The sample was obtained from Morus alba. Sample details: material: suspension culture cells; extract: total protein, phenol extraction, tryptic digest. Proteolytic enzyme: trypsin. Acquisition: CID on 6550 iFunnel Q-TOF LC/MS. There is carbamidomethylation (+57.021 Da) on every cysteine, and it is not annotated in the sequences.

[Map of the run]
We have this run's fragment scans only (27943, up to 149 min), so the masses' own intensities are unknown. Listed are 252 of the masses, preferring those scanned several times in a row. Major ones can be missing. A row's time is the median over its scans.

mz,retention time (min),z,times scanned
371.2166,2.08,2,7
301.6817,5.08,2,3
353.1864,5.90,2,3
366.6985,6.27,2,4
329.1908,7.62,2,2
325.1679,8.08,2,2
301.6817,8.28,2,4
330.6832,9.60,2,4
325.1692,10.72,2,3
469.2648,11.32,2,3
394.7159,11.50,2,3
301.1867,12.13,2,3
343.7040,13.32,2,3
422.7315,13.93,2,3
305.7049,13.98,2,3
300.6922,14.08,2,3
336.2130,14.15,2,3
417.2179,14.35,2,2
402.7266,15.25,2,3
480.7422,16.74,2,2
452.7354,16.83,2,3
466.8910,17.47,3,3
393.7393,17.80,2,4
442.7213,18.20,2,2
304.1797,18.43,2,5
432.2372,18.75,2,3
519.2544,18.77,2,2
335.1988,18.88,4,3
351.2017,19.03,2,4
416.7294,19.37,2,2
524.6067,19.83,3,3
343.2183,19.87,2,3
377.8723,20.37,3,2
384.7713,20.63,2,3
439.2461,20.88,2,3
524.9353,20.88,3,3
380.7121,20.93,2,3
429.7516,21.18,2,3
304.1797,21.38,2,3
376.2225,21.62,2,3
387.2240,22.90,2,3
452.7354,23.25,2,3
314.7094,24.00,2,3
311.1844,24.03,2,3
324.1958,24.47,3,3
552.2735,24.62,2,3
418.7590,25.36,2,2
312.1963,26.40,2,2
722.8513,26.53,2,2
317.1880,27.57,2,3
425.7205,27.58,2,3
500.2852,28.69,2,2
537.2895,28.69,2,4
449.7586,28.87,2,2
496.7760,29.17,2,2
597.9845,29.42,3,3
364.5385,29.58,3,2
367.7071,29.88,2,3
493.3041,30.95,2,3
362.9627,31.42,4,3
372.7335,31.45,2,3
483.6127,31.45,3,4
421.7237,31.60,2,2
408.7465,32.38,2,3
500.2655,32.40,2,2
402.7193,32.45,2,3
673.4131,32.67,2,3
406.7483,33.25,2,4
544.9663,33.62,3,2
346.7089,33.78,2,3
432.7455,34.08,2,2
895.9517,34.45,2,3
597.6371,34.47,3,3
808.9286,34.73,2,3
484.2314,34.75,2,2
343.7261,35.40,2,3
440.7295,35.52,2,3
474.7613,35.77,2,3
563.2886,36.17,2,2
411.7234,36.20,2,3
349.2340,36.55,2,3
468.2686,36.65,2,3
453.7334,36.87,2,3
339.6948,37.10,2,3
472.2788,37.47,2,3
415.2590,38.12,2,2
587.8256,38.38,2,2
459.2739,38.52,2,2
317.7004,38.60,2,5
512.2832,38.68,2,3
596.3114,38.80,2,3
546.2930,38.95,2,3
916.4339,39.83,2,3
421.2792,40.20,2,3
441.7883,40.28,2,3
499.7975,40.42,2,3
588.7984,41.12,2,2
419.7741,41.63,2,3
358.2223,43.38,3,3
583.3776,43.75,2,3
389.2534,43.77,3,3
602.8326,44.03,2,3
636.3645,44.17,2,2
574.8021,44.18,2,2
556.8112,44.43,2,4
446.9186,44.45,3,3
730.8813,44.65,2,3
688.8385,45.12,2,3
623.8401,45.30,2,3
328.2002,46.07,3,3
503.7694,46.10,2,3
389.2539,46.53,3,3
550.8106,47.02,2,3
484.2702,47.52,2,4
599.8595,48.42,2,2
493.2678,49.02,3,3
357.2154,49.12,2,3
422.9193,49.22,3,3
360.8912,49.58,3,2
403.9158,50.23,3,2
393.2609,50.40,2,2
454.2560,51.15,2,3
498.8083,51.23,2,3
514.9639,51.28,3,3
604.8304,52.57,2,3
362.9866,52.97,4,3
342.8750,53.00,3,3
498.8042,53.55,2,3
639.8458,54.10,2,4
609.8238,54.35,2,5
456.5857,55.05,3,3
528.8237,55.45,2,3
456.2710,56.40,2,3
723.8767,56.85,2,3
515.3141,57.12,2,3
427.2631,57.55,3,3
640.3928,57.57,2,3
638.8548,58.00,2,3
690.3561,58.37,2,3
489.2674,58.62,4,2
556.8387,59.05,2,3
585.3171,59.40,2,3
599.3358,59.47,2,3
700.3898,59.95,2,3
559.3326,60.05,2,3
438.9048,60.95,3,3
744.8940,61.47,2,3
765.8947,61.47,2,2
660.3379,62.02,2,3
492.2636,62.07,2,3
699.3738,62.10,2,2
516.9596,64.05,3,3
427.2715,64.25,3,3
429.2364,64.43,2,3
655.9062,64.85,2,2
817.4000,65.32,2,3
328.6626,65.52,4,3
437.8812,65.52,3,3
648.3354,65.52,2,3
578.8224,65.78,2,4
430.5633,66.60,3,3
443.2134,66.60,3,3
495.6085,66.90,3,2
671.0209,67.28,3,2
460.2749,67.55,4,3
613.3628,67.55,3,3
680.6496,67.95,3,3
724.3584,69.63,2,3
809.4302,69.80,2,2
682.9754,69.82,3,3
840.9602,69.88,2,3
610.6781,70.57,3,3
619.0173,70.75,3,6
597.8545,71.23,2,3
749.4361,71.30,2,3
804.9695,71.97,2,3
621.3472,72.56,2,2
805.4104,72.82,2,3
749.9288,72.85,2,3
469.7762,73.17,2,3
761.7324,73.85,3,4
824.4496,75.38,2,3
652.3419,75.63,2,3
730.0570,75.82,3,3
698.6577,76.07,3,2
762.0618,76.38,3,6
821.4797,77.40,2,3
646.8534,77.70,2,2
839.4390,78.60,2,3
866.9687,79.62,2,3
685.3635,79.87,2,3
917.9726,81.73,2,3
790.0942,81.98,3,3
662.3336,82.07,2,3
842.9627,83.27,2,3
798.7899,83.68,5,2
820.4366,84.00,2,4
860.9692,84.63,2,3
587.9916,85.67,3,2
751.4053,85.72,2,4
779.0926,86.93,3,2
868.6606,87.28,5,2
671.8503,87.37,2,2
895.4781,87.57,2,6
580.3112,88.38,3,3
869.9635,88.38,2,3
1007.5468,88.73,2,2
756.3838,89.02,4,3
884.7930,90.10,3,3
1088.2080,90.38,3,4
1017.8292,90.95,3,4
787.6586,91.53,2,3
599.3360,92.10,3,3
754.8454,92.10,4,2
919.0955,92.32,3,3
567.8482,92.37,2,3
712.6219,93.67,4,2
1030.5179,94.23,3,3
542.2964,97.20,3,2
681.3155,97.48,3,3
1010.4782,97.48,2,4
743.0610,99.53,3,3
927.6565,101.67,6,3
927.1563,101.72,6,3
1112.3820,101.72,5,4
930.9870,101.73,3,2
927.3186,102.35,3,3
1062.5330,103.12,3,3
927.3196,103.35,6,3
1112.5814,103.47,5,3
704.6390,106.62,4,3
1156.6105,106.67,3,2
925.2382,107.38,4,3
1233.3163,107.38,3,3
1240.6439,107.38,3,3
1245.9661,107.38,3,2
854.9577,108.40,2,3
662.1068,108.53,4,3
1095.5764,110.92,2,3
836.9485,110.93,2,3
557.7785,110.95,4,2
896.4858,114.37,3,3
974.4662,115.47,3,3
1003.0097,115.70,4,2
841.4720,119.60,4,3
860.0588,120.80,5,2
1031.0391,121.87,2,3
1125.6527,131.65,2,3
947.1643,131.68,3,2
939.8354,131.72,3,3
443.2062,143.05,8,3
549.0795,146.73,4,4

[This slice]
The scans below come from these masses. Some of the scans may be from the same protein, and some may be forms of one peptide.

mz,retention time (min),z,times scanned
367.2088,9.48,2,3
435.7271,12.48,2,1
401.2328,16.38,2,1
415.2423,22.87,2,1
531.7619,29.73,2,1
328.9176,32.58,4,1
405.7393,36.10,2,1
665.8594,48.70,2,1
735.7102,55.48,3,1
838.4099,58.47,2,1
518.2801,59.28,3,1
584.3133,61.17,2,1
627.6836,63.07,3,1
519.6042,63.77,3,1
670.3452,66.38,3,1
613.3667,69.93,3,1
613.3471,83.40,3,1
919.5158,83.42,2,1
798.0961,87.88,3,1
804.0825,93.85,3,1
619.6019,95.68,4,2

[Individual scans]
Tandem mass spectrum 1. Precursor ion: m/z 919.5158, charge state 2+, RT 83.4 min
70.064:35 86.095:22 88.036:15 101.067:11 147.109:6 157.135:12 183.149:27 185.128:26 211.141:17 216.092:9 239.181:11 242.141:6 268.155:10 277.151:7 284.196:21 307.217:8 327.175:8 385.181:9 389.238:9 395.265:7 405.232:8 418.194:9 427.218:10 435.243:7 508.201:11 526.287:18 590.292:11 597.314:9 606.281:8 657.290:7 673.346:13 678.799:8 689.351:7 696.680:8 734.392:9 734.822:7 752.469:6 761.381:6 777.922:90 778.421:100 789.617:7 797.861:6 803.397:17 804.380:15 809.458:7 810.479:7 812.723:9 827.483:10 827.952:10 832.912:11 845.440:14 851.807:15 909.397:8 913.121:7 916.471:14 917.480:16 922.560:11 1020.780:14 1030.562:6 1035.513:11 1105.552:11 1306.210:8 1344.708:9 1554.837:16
Assignments:
- imm. P, 70.064
- imm. L/I, 86.095
- a2, 157.135
- b2, 185.128
- b3, 284.196
- y3, 389.238
- PLSE internal, 427.218
- PLSEV internal, 526.287
- y6, 689.351
- y14^2, 777.922
- y14^2 iso1, 778.421
- y7, 803.397
- y8, 916.471
- y8 iso1, 917.480
- b9, 922.560
- y12, 1344.708
- y14, 1554.837
Hits:
#1 ALVPLSEVLINNGELEK: fairly confident, 90%
Protein: C2 domain-containing protein (L484_009515, W9RCA0, Morus notabilis)

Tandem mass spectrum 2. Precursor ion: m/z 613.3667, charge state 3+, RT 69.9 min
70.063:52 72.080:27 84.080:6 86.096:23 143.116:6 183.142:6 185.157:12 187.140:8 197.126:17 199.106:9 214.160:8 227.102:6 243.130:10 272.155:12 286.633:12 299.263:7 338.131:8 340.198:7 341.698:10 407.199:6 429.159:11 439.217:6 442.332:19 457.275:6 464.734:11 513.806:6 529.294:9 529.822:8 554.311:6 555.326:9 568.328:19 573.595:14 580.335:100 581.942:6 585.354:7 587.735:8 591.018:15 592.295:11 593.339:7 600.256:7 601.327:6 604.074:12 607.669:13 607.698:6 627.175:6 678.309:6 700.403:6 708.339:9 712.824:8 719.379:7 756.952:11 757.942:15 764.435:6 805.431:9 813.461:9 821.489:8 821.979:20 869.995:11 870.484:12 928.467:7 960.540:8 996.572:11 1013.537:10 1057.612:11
Assignments:
- imm. P, 70.063
- imm. V, 72.080
- imm. K-17, 84.080
- imm. L/I, 86.096
- b2, 197.126
- PEITL internal, 554.311
- y11^2, 593.339
- precursor-17^3, 607.669
- y13^2, 700.403
- y7, 719.379
- y14^2, 756.952
- y16^2, 869.995
- y10, 1057.612
Hits:
#1 VPEITLQPIKDISGTVK: fairly confident, 90%
Protein: 3-phosphoshikimate 1-carboxyvinyltransferase (L484_025581, W9RXC5, Morus notabilis)

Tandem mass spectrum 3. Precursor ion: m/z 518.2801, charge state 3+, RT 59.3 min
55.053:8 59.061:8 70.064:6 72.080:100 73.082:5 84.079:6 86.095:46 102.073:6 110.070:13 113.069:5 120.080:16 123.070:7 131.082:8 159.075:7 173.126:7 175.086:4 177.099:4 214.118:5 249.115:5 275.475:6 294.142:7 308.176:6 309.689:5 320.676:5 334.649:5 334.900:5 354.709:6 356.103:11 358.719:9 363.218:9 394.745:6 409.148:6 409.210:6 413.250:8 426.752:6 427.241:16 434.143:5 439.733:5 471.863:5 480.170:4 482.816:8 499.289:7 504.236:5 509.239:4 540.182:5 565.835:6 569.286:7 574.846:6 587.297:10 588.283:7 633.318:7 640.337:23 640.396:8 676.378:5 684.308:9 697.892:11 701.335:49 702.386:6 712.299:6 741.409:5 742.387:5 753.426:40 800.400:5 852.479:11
Assignments:
- imm. P, 70.064
- imm. V, 72.080
- imm. L/I, 86.095
- imm. H, 110.070
- imm. F, 120.080
- a2, 131.082
- b2, 159.075
- VN internal, 214.118
- b6^2, 320.676
- b8^2, 426.752
- y5, 587.297
- b6, 640.337
- y6-17, 684.308
- y12^2, 697.892
- y6, 701.335
- b13-17^2, 702.386
- y13^2, 741.409
- b7, 753.426
- y7, 800.400
- b8, 852.479
Hits:
#1 ASIRPDIVNFVHAN: leaning, 65%
Protein: 60S ribosomal protein L4 (L484_003849, W9S2S7, Morus notabilis), if the peptide is right

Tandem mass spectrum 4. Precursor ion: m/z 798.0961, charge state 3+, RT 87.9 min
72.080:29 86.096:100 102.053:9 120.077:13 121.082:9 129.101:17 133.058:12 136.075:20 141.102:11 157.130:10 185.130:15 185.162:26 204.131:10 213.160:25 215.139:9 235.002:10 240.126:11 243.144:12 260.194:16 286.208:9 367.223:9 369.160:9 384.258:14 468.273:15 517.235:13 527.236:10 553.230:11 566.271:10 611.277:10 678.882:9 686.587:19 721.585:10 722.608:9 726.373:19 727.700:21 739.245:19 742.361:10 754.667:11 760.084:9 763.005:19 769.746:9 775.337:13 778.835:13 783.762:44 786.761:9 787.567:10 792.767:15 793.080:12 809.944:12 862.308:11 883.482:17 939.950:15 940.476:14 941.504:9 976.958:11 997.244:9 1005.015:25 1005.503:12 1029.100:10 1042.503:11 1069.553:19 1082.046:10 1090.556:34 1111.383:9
Assignments: no assignments
Hits: not identified

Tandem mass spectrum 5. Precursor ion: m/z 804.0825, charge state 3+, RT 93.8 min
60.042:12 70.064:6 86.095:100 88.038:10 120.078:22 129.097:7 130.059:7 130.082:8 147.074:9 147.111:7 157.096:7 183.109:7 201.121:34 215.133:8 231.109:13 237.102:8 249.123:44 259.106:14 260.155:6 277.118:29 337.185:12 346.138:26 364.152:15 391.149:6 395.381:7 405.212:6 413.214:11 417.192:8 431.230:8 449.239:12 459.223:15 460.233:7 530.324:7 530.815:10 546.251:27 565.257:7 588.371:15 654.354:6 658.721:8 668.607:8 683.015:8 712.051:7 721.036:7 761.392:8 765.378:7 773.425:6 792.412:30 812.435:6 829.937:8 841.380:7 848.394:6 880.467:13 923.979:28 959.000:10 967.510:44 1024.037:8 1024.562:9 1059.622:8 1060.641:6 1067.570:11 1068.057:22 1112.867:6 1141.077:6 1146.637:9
Assignments:
- imm. P, 70.064
- imm. L/I, 86.095
- imm. D, 88.038
- imm. F, 120.078
- y1, 147.111
- SL internal, 201.121
- a2, 249.123
- b2-18, 259.106
- b2, 277.118
- b3-18, 346.138
- b3, 364.152
- STDL internal, 417.192
- b4-18, 459.223
- b5-18, 546.251
- y5, 588.371
- y15^2, 829.937
- y16^2, 880.467
- y17^2, 923.979
- y18-17^2, 959.000
- y18^2, 967.510
- y19^2, 1024.037
- y10, 1059.622
- y20^2, 1067.570
- y21^2, 1141.077
- y11, 1146.637
Hits:
#1 EFSLSSTDLFHSPAGFVQLSLK: confident, 99%
Protein: C2 domain-containing protein (L484_009515, W9RCA0, Morus notabilis)

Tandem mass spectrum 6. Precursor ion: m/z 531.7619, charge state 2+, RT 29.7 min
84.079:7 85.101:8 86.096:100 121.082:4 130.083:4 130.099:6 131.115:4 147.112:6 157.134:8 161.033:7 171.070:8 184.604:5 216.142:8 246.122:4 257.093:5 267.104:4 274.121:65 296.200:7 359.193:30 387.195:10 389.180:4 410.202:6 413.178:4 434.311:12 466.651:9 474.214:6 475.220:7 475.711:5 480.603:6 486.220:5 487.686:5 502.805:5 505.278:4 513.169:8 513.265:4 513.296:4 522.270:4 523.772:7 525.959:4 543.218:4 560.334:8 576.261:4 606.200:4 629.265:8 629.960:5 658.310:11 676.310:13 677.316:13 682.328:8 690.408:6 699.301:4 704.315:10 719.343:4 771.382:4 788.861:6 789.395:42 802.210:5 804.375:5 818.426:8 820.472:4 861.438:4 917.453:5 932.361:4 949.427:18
Assignments:
- imm. K-17, 84.079
- imm. L/I, 86.096
- y1-17, 130.083
- y1, 147.112
- a2, 246.122
- b2, 274.121
- y3, 359.193
- y4, 474.214
- y8^2, 475.220
- y6-18, 658.310
- y6, 676.310
- b6, 704.315
- y7-18, 771.382
- y7, 789.395
- y8, 949.427
Hits:
#1 ICLTTDPDK: confident, 99%
Protein: C2 domain-containing protein (L484_009515, W9RCA0, Morus notabilis)

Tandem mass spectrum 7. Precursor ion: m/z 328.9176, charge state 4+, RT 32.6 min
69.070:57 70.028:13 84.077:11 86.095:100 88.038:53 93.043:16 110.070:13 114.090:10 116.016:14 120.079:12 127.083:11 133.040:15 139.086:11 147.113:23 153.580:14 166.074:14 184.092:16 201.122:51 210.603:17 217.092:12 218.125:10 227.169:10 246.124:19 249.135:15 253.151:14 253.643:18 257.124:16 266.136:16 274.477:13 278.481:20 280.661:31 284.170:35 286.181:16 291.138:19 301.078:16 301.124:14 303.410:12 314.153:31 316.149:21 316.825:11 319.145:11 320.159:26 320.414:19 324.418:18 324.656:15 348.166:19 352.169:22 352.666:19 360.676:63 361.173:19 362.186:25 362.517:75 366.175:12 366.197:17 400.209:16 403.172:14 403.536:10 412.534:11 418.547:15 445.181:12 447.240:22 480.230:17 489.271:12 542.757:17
Assignments:
- imm. L/I, 86.095
- a1, 88.038
- imm. H, 110.070
- y1, 147.113
- a2, 201.122
- y6^3, 278.481
- y4^2, 280.661
- y2, 284.170
- precursor-18^4, 324.418
- precursor-17^4, 324.656
- b3-18, 348.166
- y5-17^2, 352.169
- y5^2, 360.676
- y8^3, 362.186
- b3, 366.175
Hits:
#1 DIHNICIYHK: confident, 99%
Protein: C2 domain-containing protein (L484_009515, W9RCA0, Morus notabilis)

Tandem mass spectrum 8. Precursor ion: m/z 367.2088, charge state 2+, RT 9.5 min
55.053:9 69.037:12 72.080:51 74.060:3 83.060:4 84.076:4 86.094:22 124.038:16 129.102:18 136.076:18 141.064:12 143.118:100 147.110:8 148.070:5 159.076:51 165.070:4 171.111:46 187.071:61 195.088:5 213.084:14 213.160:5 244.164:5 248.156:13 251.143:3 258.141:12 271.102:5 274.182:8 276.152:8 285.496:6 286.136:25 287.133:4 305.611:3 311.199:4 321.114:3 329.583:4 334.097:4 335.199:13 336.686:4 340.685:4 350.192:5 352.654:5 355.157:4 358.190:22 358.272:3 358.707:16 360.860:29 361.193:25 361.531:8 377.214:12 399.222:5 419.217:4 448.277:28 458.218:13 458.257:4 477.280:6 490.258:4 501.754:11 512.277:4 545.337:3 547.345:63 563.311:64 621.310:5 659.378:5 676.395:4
Assignments:
- imm. V, 72.080
- imm. T, 74.060
- imm. L/I, 86.094
- y1-18, 129.102
- y1, 147.110
- a2, 159.076
- b2, 187.071
- y2, 248.156
- a3, 258.141
- b3, 286.136
- y3, 335.199
- b4, 399.222
- y4, 448.277
- y5, 547.345
- y6, 676.395
Hits:
#1 GEVISTK: confident, 99%
Protein: 60S ribosomal protein L21-2 (L484_007317, W9RQ16, Morus notabilis)

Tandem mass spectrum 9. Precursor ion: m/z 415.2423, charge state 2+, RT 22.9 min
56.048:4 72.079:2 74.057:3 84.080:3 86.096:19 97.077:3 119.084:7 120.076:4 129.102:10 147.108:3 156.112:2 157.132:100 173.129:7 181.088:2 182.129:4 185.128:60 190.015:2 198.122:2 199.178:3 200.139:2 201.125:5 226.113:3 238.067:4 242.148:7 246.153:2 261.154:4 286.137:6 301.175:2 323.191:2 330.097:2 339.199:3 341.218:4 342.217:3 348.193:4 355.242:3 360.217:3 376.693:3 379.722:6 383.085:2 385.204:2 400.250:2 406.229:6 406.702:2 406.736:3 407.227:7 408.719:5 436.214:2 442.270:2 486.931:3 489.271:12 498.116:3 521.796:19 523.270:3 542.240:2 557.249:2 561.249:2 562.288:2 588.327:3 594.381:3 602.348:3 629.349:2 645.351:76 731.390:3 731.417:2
Assignments:
- imm. V, 72.079
- imm. K-17, 84.080
- imm. L/I, 86.096
- y1-18, 129.102
- a2, 157.132
- b2, 185.128
- b3, 242.148
- y2, 261.154
- GVE internal, 286.137
- b4, 341.218
- y3, 360.217
- y7^2, 379.722
- GVEV internal, 385.204
- precursor-18^2, 406.229
- precursor-17^2, 406.736
- y4, 489.271
- y5, 588.327
- y6, 645.351
Hits:
#1 AIGVEVNK: confident, 99%
Protein: 60S ribosomal protein L21-2 (L484_007317, W9RQ16, Morus notabilis)

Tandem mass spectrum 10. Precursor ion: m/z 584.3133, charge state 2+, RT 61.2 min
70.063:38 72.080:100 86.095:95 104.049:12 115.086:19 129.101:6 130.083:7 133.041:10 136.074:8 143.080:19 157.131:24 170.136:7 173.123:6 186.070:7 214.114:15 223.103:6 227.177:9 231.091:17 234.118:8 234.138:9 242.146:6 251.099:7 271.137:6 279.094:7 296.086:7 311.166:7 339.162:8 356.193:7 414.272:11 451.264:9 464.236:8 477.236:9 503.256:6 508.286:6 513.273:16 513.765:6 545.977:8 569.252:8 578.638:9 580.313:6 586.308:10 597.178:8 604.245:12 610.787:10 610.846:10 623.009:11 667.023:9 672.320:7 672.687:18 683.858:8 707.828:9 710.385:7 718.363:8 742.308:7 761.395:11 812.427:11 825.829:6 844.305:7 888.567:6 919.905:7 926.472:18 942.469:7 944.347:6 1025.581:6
Assignments:
- imm. V, 72.080
- imm. L/I, 86.095
- a2, 115.086
- imm. Y, 136.074
- b2, 143.080
- b3, 242.146
- b4-17, 339.162
- b4, 356.193
- y3, 451.264
- b5, 503.256
- y8^2, 513.273
- y6, 812.427
- y7, 926.472
Hits:
#1 AAVNFDVLYR: confident, 99%
Protein: tRNA synthetases class I catalytic domain-containing protein (L484_015444, W9RYB7, Morus notabilis)

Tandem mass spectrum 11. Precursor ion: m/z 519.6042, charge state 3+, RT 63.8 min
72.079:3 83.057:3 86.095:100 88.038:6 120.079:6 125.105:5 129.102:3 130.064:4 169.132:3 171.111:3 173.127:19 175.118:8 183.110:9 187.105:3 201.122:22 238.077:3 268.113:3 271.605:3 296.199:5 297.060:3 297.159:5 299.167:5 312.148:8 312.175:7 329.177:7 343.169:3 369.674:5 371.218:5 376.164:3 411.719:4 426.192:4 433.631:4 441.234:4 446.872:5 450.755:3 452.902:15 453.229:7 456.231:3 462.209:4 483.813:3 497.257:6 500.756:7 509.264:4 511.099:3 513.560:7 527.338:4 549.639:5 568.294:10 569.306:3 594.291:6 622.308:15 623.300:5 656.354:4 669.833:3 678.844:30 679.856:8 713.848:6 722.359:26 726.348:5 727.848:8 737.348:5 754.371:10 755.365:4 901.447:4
Assignments:
- imm. V, 72.079
- imm. L/I, 86.095
- imm. F, 120.079
- LG internal, 171.111
- a2, 173.127
- y1, 175.118
- b2-18, 183.110
- b2, 201.122
- b3-18, 296.199
- y2, 312.175
- FWAG internal, 462.209
- y4, 497.257
- y8^2, 500.756
- y5, 568.294
- y11^2, 622.308
- b7, 656.354
- y12-18^2, 669.833
- y12^2, 678.844
- y13-17^2, 713.848
- y13^2, 722.359
- y6-17, 737.348
- y6, 754.371
- y7, 901.447
Hits:
#1 LSLGGEVFWAGQHR: confident, 99%
Protein: Mitochondrial import receptor subunit TOM40-1-like protein (L484_021734, W9RWE4, Morus notabilis)

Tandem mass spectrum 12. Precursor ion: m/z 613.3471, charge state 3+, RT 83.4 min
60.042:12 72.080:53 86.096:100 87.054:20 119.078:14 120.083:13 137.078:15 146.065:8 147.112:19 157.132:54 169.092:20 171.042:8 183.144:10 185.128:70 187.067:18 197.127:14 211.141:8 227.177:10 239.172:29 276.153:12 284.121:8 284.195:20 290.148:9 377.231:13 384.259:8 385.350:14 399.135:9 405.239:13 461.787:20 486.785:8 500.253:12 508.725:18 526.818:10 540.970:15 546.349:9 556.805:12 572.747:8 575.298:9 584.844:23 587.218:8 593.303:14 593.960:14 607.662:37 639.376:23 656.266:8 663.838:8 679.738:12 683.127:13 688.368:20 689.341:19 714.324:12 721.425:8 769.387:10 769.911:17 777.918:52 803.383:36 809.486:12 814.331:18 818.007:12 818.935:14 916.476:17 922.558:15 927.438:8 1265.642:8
The same neutral mass as scan 1, at another charge and at about the same time. Recurring here: scan 1's b2, b3, b9, y6, y7, y8 and y14^2.
Assignments:
- imm. V, 72.080
- imm. L/I, 86.096
- imm. N, 87.054
- y1, 147.112
- a2, 157.132
- b2, 185.128
- VP internal, 197.127
- PL internal, 211.141
- y2, 276.153
- b3, 284.195
- y5, 575.298
- precursor-17^3, 607.662
- y12-18^2, 663.838
- y6, 689.341
- y14^2, 777.918
- y7, 803.383
- y15-17^2, 818.935
- y8, 916.476
- b9, 922.558
Hits:
#1 ALVPLSEVLINNGELEK: confident, 99%
Protein: C2 domain-containing protein (L484_009515, W9RCA0, Morus notabilis)

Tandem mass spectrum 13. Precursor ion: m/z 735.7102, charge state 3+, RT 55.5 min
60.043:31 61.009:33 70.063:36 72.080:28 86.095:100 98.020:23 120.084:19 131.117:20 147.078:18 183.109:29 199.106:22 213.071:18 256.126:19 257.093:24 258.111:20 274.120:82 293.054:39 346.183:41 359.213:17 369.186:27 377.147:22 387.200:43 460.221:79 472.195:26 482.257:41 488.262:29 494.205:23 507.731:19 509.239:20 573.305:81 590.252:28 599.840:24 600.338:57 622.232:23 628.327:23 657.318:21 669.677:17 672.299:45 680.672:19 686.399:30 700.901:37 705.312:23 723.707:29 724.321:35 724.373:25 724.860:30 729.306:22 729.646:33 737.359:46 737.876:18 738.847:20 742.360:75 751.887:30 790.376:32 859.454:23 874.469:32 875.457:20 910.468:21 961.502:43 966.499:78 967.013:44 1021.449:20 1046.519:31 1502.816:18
Assignments:
- imm. S, 60.043
- imm. P, 70.063
- imm. V, 72.080
- imm. L/I, 86.095
- b2, 274.120
- y4, 346.183
- a3, 359.213
- b3, 387.200
- y5, 460.221
- b4, 488.262
- y6, 573.305
- PDKTVS internal, 628.327
- b12-18^2, 657.318
- y7, 686.399
- y17^2, 859.454
- y9, 874.469
- y10, 961.502
- y19^2, 966.499
- y20^2, 1046.519
Hits:
#1 ICLTTDPDKTVSSTIINGGGR: confident, 99%
Protein: C2 domain-containing protein (L484_009515, W9RCA0, Morus notabilis)

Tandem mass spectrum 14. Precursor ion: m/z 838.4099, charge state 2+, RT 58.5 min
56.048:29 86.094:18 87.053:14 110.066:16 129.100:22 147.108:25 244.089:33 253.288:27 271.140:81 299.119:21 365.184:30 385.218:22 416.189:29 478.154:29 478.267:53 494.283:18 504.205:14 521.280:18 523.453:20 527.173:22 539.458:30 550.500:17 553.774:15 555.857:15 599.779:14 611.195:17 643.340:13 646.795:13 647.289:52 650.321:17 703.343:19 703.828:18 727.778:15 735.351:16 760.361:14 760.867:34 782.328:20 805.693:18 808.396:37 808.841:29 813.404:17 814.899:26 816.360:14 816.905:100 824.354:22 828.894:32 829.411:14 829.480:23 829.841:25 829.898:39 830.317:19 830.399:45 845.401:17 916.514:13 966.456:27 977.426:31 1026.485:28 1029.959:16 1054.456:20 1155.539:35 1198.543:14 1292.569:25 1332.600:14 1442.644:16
Assignments:
- imm. L/I, 86.094
- a1, 129.100
- b2, 271.140
- y3, 365.184
- y4, 478.267
- b4, 521.280
- b10^2, 599.779
- y11^2, 646.795
- b5, 650.321
- y12^2, 703.343
- y13^2, 760.361
- precursor-18^2, 829.411
- precursor-17^2, 829.898
- precursor-17^2 iso1, 830.399
- y9, 1026.485
- y10, 1155.539
- b10, 1198.543
- y11, 1292.569
Hits:
#1 [Carbamyl]-LNIHEYQGAELMSK: leaning, 70%
Protein: Succinate--CoA ligase [ADP-forming] subunit beta, mitochondrial (L484_005931, W9R0G6, Morus notabilis), if the peptide is right

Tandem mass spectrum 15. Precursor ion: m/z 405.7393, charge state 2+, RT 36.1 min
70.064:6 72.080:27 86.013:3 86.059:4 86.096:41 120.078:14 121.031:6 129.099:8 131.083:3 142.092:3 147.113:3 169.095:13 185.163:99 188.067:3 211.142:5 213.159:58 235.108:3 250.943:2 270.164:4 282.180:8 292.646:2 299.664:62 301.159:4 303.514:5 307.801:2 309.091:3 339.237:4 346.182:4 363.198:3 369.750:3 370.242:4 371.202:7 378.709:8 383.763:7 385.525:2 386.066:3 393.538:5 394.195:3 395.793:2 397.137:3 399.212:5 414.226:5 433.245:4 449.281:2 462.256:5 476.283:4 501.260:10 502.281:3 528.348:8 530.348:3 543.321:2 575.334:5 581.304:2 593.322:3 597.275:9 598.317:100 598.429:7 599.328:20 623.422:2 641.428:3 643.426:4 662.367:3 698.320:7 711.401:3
Assignments:
- imm. P, 70.064
- imm. V, 72.080
- imm. L/I, 86.096
- y1, 147.113
- a2, 185.163
- IP internal, 211.142
- b2, 213.159
- y5^2, 299.664
- y4, 501.260
- y5, 598.317
- y6, 711.401
Hits:
#1 VIPEPQK: fairly confident, 85%
Protein: non-specific serine/threonine protein kinase (L484_001758, W9RB25, Morus notabilis)

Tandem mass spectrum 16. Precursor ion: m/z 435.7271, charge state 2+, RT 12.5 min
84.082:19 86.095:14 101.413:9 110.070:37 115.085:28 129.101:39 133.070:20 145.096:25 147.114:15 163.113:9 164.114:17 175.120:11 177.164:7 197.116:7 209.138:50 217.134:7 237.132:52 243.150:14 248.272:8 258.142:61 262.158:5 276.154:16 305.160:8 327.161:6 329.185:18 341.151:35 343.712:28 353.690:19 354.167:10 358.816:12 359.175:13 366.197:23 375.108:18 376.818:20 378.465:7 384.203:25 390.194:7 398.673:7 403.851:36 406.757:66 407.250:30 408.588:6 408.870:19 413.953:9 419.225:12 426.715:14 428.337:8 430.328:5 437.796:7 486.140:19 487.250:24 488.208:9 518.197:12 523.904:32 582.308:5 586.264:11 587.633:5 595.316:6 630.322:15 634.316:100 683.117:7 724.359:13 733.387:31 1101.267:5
Assignments:
- imm. K-17, 84.082
- imm. H, 110.070
- y1-18, 129.101
- y1, 147.114
- a2, 209.138
- b2, 237.132
- y2-18, 258.142
- y2, 276.154
- b6-17^2, 354.167
- b3-18, 366.197
- b3, 384.203
- y3, 390.194
- precursor-18^2, 426.715
- y4, 487.250
- y5, 634.316
- y6, 733.387
Hits:
#1 HVFPNEK: confident, 99%
Protein: Succinate--CoA ligase [ADP-forming] subunit beta, mitochondrial (L484_005931, W9R0G6, Morus notabilis)

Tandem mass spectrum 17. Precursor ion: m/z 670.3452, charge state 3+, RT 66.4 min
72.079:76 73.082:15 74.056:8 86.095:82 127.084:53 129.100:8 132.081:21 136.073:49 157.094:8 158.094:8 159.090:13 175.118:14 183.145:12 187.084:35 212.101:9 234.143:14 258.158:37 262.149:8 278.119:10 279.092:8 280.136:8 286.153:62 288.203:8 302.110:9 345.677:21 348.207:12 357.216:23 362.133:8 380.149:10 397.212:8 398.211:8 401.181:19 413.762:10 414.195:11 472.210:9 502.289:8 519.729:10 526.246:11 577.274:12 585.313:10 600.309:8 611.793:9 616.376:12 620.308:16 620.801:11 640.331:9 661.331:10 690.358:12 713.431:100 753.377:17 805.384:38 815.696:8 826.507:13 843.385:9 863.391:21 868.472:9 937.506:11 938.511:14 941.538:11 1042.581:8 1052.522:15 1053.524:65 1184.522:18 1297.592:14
Assignments: no assignments
Hits: not identified

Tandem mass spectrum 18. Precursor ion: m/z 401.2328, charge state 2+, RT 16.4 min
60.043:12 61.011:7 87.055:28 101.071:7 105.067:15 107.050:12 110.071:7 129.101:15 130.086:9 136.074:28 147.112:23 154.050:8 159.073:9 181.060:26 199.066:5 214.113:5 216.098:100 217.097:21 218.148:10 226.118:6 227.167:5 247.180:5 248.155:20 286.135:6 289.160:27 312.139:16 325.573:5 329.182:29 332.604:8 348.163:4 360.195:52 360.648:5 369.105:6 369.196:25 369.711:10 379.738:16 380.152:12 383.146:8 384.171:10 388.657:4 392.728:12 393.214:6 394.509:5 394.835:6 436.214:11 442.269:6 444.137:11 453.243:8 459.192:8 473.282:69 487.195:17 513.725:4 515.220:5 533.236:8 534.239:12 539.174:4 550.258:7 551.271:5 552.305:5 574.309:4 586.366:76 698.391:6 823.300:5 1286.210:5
Assignments:
- imm. S, 60.043
- imm. Q, 101.071
- b2, 216.098
- y3, 289.160
- b3, 329.182
- y4, 360.195
- b4, 442.269
- y5, 473.282
- b6-18, 552.305
- y6, 586.366
Hits:
#1 SQILAGGR: tentative, 60%
Protein: Succinate--CoA ligase [ADP-forming] subunit beta, mitochondrial (L484_005931, W9R0G6, Morus notabilis), if the peptide is right

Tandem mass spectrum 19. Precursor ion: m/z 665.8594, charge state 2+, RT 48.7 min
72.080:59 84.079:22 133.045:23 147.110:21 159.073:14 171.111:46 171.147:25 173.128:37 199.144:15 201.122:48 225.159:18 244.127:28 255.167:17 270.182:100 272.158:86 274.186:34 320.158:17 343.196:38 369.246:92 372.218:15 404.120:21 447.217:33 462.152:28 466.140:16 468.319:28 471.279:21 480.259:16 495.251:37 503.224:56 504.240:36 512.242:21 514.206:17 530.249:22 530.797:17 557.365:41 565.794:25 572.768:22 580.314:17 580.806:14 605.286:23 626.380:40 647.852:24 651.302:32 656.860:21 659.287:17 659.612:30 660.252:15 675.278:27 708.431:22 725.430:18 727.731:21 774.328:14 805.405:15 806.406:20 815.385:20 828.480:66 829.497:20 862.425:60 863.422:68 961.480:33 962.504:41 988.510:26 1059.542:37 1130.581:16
Assignments:
- imm. V, 72.080
- imm. K-17, 84.079
- y1, 147.110
- a2, 173.128
- b2, 201.122
- b3, 272.158
- b4, 343.196
- ACGD internal, 404.120
- b5, 503.224
- y5, 557.365
- y11^2, 565.794
- b7, 675.278
- b8, 774.328
- y8, 828.480
- y9, 988.510
- y10, 1059.542
- y11, 1130.581
Hits:
#1 SLAACGDVPVTIK: confident, 99%
Protein: 3-phosphoshikimate 1-carboxyvinyltransferase (L484_025581, W9RXC5, Morus notabilis)

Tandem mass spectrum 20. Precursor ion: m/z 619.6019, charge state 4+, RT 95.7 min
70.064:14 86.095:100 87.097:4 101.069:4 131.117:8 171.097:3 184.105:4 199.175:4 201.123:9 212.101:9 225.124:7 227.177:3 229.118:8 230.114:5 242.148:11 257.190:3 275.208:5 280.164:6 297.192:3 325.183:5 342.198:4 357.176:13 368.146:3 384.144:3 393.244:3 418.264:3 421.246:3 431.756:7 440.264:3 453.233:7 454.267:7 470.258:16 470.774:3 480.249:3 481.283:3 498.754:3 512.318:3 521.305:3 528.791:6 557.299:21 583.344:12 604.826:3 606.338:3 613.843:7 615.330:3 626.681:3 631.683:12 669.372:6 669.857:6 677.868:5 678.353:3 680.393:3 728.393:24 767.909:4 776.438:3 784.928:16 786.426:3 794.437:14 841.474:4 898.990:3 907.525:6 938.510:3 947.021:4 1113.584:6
Assignments: no assignments
Hits: unknown

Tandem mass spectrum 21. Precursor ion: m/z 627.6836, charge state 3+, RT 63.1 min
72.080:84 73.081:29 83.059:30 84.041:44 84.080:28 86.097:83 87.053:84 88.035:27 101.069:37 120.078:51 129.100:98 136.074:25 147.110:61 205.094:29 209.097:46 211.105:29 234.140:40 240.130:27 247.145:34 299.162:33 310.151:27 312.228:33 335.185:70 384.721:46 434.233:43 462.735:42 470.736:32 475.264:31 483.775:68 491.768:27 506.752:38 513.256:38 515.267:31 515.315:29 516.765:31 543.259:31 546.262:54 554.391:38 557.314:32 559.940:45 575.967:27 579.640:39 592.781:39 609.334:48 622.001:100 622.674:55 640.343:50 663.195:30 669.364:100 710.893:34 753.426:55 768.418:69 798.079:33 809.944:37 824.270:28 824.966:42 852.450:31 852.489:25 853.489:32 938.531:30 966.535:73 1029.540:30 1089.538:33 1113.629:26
Assignments:
- imm. V, 72.080
- imm. K-17, 84.080
- imm. L/I, 86.097
- imm. F, 120.078
- y1, 147.110
- y6^2, 335.185
- y7^2, 384.721
- b9-17^2, 475.264
- b9^2, 483.775
- y9^2, 515.267
- b10^2, 557.314
- precursor-17^3, 622.001
- b6, 640.343
- y6, 669.364
- b13^2, 710.893
- b7, 753.426
- b8, 852.489
- y15-17^2, 853.489
- b9, 966.535
- y9, 1029.540
Hits:
#1 ASIRPDIVNFVHANISK: confident, 99%
Protein: 60S ribosomal protein L4 (L484_003849, W9S2S7, Morus notabilis)

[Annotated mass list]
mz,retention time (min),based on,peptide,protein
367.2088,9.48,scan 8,GEVISTK,60S ribosomal protein L21-2 (W9RQ16)
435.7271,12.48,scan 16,HVFPNEK,"Succinate--CoA ligase [ADP-forming] subunit beta, mitochondrial (W9R0G6)"
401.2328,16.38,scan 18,SQILAGGR (uncertain),"Succinate--CoA ligase [ADP-forming] subunit beta, mitochondrial (W9R0G6), if the peptide is right"
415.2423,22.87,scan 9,AIGVEVNK,60S ribosomal protein L21-2 (W9RQ16)
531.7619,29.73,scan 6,ICLTTDPDK,C2 domain-containing protein (W9RCA0)
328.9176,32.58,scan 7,DIHNICIYHK,C2 domain-containing protein (W9RCA0)
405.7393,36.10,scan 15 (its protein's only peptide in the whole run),VIPEPQK,non-specific serine/threonine protein kinase (W9RB25) (rests on one peptide)
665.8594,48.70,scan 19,SLAACGDVPVTIK,3-phosphoshikimate 1-carboxyvinyltransferase (W9RXC5)
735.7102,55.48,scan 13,ICLTTDPDKTVSSTIINGGGR,C2 domain-containing protein (W9RCA0)
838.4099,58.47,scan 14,[Carbamyl]-LNIHEYQGAELMSK (uncertain),"Succinate--CoA ligase [ADP-forming] subunit beta, mitochondrial (W9R0G6), if the peptide is right"
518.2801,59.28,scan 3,ASIRPDIVNFVHAN (uncertain),"60S ribosomal protein L4 (W9S2S7), if the peptide is right"
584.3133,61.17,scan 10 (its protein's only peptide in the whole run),AAVNFDVLYR,tRNA synthetases class I catalytic domain-containing protein (W9RYB7) (rests on one peptide)
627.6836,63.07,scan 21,ASIRPDIVNFVHANISK,60S ribosomal protein L4 (W9S2S7)
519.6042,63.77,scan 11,LSLGGEVFWAGQHR,Mitochondrial import receptor subunit TOM40-1-like protein (W9RWE4)
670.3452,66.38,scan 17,unlabelled,-
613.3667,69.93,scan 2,VPEITLQPIKDISGTVK,3-phosphoshikimate 1-carboxyvinyltransferase (W9RXC5)
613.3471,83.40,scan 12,ALVPLSEVLINNGELEK,C2 domain-containing protein (W9RCA0)
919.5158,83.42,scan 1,ALVPLSEVLINNGELEK,C2 domain-containing protein (W9RCA0)
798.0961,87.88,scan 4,unlabelled,-
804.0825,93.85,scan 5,EFSLSSTDLFHSPAGFVQLSLK,C2 domain-containing protein (W9RCA0)
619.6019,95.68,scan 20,unlabelled,-

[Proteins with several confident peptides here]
- Scans 1, 5, 6, 7, 12 and 13: 5 peptides of C2 domain-containing protein (L484_009515, W9RCA0, Morus notabilis). These scans cover residues 68-77, 84-104 and 145-183 of its 445 residues.
- Scans 2 and 19: 2 peptides of 3-phosphoshikimate 1-carboxyvinyltransferase (L484_025581, W9RXC5, Morus notabilis). These scans cover residues 83-99 and 491-503 of its 525 residues.
- Scans 8 and 9: 2 peptides of 60S ribosomal protein L21-2 (L484_007317, W9RQ16, Morus notabilis). These scans cover residues 71-78 and 123-129 of its 164 residues.